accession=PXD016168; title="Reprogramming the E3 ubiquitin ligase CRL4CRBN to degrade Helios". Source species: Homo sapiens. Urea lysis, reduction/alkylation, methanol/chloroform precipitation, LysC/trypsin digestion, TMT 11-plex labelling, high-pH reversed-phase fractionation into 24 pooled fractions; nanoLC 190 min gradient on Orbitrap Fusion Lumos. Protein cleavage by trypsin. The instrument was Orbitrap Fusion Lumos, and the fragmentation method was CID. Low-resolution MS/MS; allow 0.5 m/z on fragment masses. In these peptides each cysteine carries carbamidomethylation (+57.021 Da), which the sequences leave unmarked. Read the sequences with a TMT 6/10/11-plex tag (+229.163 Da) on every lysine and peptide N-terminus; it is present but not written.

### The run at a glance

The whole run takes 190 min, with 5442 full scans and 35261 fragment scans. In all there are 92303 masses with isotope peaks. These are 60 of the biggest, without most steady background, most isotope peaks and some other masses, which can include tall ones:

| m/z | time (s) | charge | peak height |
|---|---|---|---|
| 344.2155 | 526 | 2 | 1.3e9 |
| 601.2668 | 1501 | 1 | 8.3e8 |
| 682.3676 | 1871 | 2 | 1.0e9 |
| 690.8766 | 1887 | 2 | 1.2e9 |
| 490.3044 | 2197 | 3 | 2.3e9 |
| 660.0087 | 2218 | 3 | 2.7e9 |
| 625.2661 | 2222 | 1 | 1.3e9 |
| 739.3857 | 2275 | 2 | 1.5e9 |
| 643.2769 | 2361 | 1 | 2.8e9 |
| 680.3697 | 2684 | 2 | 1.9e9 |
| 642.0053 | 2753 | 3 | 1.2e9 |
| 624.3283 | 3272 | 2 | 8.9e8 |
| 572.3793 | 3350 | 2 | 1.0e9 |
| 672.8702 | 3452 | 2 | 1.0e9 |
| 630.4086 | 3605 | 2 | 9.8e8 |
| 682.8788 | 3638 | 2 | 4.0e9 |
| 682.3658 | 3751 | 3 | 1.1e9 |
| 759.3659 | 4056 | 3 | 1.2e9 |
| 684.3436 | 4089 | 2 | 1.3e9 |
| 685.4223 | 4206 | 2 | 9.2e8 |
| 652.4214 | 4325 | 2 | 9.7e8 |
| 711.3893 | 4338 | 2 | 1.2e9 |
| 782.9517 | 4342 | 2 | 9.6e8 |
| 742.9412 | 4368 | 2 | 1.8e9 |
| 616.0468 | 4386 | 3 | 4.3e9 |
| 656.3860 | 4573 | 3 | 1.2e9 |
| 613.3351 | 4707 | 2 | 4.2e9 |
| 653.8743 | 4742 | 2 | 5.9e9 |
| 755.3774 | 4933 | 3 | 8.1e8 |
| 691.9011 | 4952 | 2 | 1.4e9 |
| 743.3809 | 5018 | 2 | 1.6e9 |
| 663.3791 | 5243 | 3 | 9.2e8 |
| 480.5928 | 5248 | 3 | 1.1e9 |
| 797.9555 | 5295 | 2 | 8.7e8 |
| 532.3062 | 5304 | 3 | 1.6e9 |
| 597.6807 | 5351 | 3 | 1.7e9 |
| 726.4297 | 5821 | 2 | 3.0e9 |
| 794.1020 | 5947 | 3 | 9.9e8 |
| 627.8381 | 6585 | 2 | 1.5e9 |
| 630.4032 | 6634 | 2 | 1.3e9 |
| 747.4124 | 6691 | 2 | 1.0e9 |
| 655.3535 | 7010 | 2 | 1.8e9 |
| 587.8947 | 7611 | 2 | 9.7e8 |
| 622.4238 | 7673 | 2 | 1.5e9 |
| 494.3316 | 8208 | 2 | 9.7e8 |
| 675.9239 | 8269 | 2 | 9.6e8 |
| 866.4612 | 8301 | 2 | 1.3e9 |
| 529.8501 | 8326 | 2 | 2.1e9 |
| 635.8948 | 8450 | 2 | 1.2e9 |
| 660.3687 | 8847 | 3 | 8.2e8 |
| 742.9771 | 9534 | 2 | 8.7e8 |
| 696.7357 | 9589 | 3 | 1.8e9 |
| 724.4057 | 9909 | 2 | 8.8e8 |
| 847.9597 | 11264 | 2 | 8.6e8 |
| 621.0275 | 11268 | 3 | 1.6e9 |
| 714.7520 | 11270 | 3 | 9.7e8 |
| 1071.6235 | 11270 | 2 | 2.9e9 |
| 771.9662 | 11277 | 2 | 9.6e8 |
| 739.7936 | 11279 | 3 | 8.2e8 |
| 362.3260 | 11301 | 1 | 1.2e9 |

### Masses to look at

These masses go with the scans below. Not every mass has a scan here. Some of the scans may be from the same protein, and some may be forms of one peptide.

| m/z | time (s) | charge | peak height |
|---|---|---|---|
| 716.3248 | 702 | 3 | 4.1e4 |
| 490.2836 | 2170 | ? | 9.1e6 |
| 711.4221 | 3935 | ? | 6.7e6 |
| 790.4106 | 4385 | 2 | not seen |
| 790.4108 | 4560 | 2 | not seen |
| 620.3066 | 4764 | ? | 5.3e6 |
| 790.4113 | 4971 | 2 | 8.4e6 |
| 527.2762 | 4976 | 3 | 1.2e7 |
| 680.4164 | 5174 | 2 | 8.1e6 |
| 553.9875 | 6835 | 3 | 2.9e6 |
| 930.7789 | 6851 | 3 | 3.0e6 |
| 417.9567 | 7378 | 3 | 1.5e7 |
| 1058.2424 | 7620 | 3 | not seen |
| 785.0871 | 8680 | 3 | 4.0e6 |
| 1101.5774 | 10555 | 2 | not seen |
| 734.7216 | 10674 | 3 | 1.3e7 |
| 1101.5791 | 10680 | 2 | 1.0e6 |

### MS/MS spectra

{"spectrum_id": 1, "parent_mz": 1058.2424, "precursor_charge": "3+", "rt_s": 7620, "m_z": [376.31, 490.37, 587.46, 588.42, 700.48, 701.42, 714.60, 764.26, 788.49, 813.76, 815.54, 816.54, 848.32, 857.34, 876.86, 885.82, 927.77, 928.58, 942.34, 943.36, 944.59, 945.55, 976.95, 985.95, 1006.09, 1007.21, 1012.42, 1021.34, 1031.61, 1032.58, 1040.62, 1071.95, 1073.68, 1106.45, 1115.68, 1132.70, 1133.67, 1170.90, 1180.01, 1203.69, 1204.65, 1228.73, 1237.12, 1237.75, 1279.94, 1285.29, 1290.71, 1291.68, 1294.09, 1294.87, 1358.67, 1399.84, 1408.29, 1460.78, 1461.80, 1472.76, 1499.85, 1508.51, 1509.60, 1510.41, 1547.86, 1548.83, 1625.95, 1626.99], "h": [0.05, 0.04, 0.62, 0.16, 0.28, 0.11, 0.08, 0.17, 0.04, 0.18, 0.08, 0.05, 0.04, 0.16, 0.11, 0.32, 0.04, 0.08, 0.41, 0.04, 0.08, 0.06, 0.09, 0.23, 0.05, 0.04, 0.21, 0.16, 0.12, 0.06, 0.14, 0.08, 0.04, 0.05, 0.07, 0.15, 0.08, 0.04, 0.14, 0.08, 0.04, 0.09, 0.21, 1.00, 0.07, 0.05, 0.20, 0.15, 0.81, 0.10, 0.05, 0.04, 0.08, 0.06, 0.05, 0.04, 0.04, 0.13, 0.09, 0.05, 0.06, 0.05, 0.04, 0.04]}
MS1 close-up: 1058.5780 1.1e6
Ranking:
1. EVSSRPSTPGLSVVSGISATSEDIPNK	near certain, 99%
From: GTPase-activating protein and VPS9 domain-containing protein 1 (GAPVD1, Q14C86)
Peak labels:
b24^2+: 1294.09
y3: 587.46
b17^2+: 942.34
b16^2+: 885.82
y4: 700.48
b18^2+: 985.95
b23^2+: 1237.12
b19-18^2+ or b19-17^2+: 1012.42
y10: 1290.71
b14^2+: 813.76
b13^2+: 764.26
b15^2+: 857.34
y3 iso1: 588.42
b19^2+: 1021.34
y8: 1132.70
y10 iso1: 1291.68
b22^2+: 1180.01
y7: 1031.61
y4 iso1: 701.42
y5: 815.54
y9: 1203.69
b12^2+: 714.60
y8 iso1: 1133.67
y6: 944.59
y12: 1460.78
y7 iso1: 1032.58
y6 iso1: 945.55
y13: 1547.86
y13 iso1: 1548.83
y1: 376.31
y5 iso1: 816.54
y12 iso1: 1461.80
b5: 788.49
b14 iso1: 1626.99
b14: 1625.95
y9 iso1: 1204.65
b8: 1073.68
y2: 490.37

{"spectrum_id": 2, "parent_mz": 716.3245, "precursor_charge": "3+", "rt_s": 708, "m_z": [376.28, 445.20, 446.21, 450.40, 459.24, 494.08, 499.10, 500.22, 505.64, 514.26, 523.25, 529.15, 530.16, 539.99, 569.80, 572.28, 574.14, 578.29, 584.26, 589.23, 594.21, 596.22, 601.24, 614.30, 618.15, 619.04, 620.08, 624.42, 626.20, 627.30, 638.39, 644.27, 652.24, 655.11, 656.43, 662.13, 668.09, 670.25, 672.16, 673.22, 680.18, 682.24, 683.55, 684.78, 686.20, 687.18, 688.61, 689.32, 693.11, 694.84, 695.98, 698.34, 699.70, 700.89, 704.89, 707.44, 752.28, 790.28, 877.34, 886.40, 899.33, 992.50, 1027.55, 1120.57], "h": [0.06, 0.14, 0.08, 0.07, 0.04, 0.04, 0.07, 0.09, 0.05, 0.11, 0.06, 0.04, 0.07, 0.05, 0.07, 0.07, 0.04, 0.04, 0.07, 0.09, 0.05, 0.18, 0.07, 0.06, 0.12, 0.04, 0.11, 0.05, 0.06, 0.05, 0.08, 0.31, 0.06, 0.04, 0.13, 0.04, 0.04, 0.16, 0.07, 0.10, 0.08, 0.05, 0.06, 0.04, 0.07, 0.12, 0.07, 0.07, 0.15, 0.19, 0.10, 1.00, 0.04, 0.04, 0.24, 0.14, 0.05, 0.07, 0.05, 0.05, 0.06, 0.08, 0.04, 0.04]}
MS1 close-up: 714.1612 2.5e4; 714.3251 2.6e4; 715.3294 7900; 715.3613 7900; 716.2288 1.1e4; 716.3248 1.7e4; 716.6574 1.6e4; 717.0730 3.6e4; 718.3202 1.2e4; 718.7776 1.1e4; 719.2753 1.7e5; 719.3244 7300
Ranking:
1. SCNAQSDQGAM(+15.99)NDM(+15.99)K	near certain, 99%
From: Reversion-inducing cysteine-rich protein with Kazal motifs (RECK, O95980)
Peak labels:
b11^2+: 698.34
b4-18: 644.27
y10-18^2+: 670.25
y7^2+: 514.26
b9^2+: 589.23
y3: 638.39
b7: 992.50
b5: 790.28
y5: 899.33
y2: 523.25
y1: 376.28
y4: 752.28
y7: 1027.55
y8^2+: 578.29
b8: 1120.57
b2-18: 459.24

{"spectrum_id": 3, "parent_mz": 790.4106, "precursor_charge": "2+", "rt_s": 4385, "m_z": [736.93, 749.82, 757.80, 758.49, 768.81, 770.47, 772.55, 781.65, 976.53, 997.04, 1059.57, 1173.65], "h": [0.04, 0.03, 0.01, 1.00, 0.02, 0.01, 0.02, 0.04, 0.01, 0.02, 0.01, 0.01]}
Ranking:
1. NLM(+15.99)AQLQETMR	toss-up, 60%
2. anything else	toss-up, 40%
From: GTPase-activating protein and VPS9 domain-containing protein 1 (GAPVD1, Q14C86), if the peptide is right
Peak labels:
p-18^2+: 781.65
b8: 1173.65

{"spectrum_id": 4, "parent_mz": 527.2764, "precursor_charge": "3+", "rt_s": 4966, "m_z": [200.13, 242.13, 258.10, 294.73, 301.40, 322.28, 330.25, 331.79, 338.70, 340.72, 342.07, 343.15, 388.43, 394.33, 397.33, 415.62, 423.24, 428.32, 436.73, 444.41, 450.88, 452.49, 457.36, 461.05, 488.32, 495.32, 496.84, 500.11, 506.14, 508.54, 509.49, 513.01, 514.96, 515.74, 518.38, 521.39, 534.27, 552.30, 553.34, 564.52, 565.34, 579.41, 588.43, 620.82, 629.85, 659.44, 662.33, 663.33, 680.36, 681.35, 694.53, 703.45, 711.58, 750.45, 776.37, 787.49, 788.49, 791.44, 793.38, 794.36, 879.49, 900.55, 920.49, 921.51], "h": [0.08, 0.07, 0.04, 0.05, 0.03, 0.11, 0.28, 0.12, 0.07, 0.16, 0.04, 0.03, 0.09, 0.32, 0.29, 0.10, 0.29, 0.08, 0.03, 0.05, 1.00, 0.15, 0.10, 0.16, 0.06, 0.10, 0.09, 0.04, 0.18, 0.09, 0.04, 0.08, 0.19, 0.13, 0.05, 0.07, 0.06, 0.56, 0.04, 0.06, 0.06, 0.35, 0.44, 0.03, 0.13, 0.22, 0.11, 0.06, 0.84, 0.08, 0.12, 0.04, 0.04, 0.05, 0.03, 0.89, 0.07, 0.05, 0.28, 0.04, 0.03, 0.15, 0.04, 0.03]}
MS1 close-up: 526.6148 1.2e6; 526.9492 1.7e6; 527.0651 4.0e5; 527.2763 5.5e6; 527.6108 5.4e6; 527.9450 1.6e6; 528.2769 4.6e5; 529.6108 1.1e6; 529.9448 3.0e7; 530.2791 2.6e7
Ranking:
1. NLMAQLQETM(+15.99)R	near certain, 99%
From: GTPase-activating protein and VPS9 domain-containing protein 1 (GAPVD1, Q14C86)
Peak labels:
b6^2+: 450.88
b5: 787.49
y5: 680.36
y4: 552.30
b3: 588.43
b8^2+: 579.41
b5^2+: 394.33
y3: 423.24
y6^2+: 397.33
b4^2+: 330.25
y6: 793.38
b4: 659.44
b7^2+: 514.96
y5^2+: 340.72
b6: 900.55
y7-18^2+: 452.49
b9^2+: 629.85
b10-18^2+: 694.53
y5-18^2+: 331.79
y5-18: 662.33
y2: 322.28
b2: 457.36
y8^2+: 496.84
y6-18^2+: 388.43
y5 iso1: 681.35
b5 iso1: 788.49
y4-18: 534.27
b10^2+: 703.45
y6 iso1: 794.36
y6-17: 776.37

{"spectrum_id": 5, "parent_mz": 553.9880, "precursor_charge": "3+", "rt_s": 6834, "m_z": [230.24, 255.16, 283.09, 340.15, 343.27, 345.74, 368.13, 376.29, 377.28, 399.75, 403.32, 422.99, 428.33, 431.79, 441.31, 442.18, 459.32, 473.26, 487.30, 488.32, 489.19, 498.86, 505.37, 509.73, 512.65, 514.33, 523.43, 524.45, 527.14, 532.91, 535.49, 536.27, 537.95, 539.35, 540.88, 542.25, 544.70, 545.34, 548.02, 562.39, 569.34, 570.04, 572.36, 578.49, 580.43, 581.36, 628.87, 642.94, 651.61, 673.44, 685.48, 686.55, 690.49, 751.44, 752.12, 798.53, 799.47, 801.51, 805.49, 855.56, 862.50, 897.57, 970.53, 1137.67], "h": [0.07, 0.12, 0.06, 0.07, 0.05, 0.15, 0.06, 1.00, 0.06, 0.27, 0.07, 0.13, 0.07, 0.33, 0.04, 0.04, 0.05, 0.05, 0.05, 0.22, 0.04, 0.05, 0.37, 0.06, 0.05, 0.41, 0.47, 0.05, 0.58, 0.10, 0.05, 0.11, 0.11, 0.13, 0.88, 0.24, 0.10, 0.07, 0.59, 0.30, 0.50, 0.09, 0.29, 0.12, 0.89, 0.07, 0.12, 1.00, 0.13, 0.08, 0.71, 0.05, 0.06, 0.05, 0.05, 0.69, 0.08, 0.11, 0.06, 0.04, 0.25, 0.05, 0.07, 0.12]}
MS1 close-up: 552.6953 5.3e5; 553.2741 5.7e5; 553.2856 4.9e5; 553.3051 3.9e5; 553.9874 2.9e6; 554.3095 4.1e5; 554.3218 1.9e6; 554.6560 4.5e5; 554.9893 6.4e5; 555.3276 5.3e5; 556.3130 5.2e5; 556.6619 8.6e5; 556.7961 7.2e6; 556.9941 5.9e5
Ranking: no peptide assigned

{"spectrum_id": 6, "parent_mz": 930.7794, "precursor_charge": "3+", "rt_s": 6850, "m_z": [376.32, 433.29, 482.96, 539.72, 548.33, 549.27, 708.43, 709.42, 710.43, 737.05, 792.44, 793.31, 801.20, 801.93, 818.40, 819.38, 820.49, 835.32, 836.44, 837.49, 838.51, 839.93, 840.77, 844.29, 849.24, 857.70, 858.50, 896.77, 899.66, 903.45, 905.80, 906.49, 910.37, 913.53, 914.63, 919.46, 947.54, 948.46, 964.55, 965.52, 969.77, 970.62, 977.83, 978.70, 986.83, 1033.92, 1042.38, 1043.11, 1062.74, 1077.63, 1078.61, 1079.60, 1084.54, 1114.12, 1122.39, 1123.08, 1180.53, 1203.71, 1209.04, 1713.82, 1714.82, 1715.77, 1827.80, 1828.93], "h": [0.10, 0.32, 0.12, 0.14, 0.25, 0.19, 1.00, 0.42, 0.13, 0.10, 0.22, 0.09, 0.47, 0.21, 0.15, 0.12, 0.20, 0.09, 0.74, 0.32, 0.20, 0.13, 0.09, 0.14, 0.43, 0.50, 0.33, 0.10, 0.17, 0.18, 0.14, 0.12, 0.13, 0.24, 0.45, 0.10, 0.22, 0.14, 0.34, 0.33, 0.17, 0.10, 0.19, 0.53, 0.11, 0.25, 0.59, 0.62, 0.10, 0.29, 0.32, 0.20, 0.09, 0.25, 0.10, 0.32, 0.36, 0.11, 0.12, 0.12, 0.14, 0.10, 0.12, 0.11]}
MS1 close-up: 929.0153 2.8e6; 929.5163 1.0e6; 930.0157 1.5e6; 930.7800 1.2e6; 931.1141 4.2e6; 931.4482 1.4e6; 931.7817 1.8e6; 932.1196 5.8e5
Ranking: no reliable match

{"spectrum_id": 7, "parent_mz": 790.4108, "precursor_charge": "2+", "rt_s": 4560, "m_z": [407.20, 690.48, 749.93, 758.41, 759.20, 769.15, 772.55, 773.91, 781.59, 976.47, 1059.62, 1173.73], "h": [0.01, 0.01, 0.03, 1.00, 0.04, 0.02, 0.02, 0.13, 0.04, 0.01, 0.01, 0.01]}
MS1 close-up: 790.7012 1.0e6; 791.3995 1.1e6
Ranking:
1. NLM(+15.99)AQLQETMR	toss-up, 60%
2. anything else	toss-up, 40%
From: GTPase-activating protein and VPS9 domain-containing protein 1 (GAPVD1, Q14C86), if the peptide is right
Peak labels:
p-18^2+: 781.59
b8: 1173.73
y3: 407.20

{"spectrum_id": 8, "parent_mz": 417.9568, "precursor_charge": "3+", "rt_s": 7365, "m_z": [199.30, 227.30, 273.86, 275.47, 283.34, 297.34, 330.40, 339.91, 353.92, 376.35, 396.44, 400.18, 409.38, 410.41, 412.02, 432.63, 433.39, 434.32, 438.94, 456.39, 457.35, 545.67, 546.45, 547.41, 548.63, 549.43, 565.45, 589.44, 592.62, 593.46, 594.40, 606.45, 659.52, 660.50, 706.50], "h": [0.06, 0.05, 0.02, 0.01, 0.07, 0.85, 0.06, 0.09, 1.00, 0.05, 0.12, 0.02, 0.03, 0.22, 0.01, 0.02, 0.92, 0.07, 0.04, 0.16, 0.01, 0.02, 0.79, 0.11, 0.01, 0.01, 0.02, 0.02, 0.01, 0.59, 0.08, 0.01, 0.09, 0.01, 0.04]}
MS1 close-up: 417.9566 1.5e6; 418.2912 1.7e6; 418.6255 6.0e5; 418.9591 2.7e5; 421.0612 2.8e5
Ranking:
1. ILHLLGK	near certain, 99%
From: Coatomer subunit gamma-2 (COPG2, Q9UBF2) (or a close relative)
Peak labels:
b4^2+: 353.92
y2: 433.39
b3^2+: 297.34
y3: 546.45
b3: 593.46
b5^2+: 410.41
b2: 456.39
y3 iso1: 547.41
y4: 659.52
b3 iso1: 594.40
y2 iso1: 434.32
y4^2+: 330.40
y1: 376.35
b6^2+: 438.94
b4: 706.50
y3^2+: 273.86
b2 iso1: 457.35
y4 iso1: 660.50

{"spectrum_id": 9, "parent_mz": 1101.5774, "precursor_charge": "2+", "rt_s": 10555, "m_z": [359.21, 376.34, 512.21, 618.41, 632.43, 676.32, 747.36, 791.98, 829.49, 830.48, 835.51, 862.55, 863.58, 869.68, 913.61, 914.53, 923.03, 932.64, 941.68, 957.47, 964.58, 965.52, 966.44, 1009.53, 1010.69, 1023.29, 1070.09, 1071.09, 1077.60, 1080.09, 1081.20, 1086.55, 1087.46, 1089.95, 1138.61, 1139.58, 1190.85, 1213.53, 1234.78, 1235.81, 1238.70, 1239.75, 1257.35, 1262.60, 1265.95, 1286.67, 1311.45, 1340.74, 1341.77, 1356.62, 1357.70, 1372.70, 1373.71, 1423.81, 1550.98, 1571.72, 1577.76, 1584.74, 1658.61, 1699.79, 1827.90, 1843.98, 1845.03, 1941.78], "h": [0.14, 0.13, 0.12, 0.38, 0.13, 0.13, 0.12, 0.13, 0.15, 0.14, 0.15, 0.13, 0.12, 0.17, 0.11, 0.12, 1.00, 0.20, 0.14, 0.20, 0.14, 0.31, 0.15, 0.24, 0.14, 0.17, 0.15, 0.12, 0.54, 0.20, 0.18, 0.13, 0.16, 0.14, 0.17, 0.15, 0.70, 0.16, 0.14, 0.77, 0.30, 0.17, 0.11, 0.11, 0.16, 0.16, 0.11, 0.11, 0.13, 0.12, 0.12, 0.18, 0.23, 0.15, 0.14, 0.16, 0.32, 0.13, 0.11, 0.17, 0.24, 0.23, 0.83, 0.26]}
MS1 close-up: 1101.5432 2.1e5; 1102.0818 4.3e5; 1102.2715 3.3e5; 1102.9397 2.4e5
Ranking:
1. EPGLGFSFEFTEQQK	very likely, 90%
From: Medium-chain specific acyl-CoA dehydrogenase, mitochondrial (ACADM, P11310)
Peak labels:
y6: 1009.53
y14: 1843.98
y9: 1372.70
y7: 1138.61
b11-18: 1423.81
y7 iso1: 1139.58
b1: 359.21
y6 iso1: 1010.69
y5: 862.55
y3: 632.43
y1: 376.34
b10: 1340.74

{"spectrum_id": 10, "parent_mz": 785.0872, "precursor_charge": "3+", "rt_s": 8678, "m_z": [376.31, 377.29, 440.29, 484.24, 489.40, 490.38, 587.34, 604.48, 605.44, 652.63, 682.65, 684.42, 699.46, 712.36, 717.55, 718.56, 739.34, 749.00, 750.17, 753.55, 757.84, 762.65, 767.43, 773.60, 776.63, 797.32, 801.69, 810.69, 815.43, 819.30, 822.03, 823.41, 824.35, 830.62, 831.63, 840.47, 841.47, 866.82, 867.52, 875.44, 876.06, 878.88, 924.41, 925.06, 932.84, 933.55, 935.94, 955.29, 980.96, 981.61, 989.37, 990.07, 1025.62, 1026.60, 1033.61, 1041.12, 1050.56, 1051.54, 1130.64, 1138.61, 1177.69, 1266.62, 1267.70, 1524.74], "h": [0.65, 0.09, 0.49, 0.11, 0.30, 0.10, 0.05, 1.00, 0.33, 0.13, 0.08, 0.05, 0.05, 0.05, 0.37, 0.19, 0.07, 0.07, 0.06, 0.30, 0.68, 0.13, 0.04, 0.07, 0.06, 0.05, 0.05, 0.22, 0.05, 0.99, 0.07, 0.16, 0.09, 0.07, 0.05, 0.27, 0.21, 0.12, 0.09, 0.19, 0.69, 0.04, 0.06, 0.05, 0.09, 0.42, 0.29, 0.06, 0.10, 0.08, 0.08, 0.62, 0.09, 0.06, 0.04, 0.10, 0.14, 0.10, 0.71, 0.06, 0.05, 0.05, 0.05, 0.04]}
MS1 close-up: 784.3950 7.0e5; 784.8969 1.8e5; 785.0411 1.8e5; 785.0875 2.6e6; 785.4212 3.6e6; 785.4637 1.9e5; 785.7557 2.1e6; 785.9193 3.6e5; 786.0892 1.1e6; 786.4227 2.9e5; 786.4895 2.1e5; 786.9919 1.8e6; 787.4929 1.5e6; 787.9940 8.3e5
Ranking:
1. MQ(+0.98)QQLDEYQELLDIK	long shot, 35%
2. MQQQ(+0.98)LDEYQELLDIK	long shot, 10%
3. MQQ(+0.98)QLDEYQELLDIK	long shot, 10%
4. MQQQLDEYQ(+0.98)ELLDIK	long shot, 10%
5. anything else	long shot, 35%
From: Prelamin-A/C (LMNA, P02545), if the peptide is right
Peak labels under the best match:
y3: 604.48
b11^2+: 819.30
y1: 376.31
y4: 717.55
y3 iso1: 605.44
b10-18^2+: 753.55
y2: 489.40
y4 iso1: 718.56
b12^2+: 875.44
b10^2+: 762.65
b12-18^2+: 866.82
b14-18^2+ or b14-17^2+: 980.96
y13^2+ or b13^2+: 932.84
y1 iso1: 377.29
y5: 830.62
y4-18: 699.46
b8: 1266.62
y3-17: 587.34
y5 iso1: 831.63

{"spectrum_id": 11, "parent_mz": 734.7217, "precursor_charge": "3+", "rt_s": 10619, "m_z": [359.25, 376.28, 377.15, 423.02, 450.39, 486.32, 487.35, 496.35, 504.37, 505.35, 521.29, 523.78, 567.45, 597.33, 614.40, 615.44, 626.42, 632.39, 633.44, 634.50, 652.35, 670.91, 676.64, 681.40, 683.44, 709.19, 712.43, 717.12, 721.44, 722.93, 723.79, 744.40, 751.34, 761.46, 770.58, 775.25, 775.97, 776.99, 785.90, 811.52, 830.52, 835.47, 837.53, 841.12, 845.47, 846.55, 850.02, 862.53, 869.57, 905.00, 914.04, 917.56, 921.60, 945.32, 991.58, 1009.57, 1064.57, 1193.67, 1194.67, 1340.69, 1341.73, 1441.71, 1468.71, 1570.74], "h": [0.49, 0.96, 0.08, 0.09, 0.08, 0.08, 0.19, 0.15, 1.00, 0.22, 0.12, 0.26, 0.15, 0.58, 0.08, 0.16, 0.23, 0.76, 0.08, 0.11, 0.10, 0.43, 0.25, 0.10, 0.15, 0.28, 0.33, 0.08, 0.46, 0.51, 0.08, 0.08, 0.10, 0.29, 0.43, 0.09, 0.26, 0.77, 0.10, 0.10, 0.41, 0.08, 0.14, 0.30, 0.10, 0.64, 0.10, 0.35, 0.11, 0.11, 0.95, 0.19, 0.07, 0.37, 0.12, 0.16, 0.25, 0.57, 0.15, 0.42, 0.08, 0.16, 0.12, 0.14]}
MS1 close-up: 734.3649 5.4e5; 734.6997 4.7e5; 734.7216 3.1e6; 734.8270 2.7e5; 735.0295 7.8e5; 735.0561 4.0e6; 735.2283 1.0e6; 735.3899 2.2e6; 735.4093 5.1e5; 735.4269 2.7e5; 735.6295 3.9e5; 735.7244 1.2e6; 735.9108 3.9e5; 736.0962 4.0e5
The same neutral mass as scan 9, in a different charge state. Recurring here: that scan's b1, b10, y1, y3, y5 and y6.
Ranking:
1. EPGLGFSFEFTEQQK	near certain, 99%
From: Medium-chain specific acyl-CoA dehydrogenase, mitochondrial (ACADM, P11310)
Peak labels:
y2: 504.37
y1: 376.28
b14^2+: 914.04
b12-18^2+: 776.99
y3: 632.39
b9^2+: 597.33
b9: 1193.67
b1: 359.25
b11^2+: 721.44
b10^2+: 670.91
b10: 1340.69
b6: 830.52
y5: 862.53
b11-18^2+: 712.43
b13-18^2+: 841.12
y4: 761.46
b8-18^2+: 523.78
b8: 1064.57
b4: 626.42
y2 iso1: 505.35
b7: 917.56
y2-17: 487.35
b11: 1441.71
y6: 1009.57
y3-17: 615.44
b5: 683.44
b9 iso1: 1194.67
b12: 1570.74
y6-18: 991.58
y8-18^2+: 634.50
b14-18^2+: 905.00
b12^2+: 785.90
y12^2+ or y5-17: 845.47
b13^2+: 850.02
b7-18^2+: 450.39
y1 iso1: 377.15
y2-18: 486.32
y4-17: 744.40
b10 iso1: 1341.73
y3 iso1: 633.44
y3-18: 614.40

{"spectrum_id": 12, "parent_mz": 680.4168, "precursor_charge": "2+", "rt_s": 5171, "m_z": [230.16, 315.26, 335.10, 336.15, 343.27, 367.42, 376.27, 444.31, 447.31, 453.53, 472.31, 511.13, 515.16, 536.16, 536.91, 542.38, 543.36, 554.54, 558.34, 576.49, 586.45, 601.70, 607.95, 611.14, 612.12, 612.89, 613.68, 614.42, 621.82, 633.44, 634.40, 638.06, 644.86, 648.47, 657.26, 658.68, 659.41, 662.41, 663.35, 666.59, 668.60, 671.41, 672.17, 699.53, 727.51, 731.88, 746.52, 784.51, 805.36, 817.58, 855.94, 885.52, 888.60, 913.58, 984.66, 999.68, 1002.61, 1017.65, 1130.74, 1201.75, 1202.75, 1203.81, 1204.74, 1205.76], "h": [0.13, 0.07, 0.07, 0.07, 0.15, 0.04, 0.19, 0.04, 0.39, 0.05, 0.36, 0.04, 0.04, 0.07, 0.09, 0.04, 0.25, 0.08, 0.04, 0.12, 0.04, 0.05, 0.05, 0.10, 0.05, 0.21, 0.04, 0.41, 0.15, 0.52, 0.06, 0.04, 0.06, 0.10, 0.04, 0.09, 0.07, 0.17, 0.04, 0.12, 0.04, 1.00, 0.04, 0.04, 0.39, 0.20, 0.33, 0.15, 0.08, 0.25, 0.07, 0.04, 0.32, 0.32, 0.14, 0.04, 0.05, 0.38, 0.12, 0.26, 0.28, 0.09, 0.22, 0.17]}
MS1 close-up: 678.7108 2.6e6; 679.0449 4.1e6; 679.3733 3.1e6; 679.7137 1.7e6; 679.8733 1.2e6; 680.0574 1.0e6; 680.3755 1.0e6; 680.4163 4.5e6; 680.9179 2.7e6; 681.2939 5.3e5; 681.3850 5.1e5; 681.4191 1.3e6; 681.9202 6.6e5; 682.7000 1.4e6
Ranking:
1. LEAALGEAK	near certain, 99%
From: Prelamin-A/C (LMNA, P02545)
Peak labels:
p-18^2+: 671.41
y4: 633.44
b4: 614.42
y2: 447.31
b5: 727.51
y8: 1017.65
b2: 472.31
y5: 746.52
b7: 913.58
y7: 888.60
b3: 543.36
y6: 817.58
y1: 376.27
b1: 343.27
b6: 784.51
b8: 984.66
y3: 576.49
a1: 315.26
y4 iso1: 634.40
a4: 586.45
y8-18: 999.68
y3-18: 558.34
a2: 444.31
a5: 699.53

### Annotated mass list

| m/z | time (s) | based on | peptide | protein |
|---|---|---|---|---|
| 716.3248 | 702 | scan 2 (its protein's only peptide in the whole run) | SCNAQSDQGAM(+15.99)NDM(+15.99)K | RECK (rests on one peptide) |
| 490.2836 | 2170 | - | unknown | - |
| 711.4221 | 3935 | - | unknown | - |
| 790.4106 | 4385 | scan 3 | NLM(+15.99)AQLQETMR (uncertain) | GAPVD1, if the peptide is right |
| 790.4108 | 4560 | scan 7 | NLM(+15.99)AQLQETMR (uncertain) | GAPVD1, if the peptide is right |
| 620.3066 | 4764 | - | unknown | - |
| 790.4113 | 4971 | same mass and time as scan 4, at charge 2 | NLMAQLQETM(+15.99)R | GAPVD1 |
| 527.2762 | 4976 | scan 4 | NLMAQLQETM(+15.99)R | GAPVD1 |
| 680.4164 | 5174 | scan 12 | LEAALGEAK | LMNA |
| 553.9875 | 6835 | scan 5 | unknown | - |
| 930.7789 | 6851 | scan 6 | unknown | - |
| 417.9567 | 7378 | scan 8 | ILHLLGK | COPG2 (or a close relative) |
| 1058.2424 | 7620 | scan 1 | EVSSRPSTPGLSVVSGISATSEDIPNK | GAPVD1 |
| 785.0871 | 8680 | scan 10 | MQ(+0.98)QQLDEYQELLDIK (only a guess) | LMNA, if the peptide is right |
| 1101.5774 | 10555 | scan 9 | EPGLGFSFEFTEQQK | ACADM |
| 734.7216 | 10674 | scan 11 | EPGLGFSFEFTEQQK | ACADM |
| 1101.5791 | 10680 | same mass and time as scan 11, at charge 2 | EPGLGFSFEFTEQQK | ACADM |

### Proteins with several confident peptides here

- Scans 1 and 4: 2 peptides of GTPase-activating protein and VPS9 domain-containing protein 1 (GAPVD1, Q14C86). These scans cover residues 755-781 and 1176-1186 of its 1478 residues. Scans 3 and 7 may belong here too.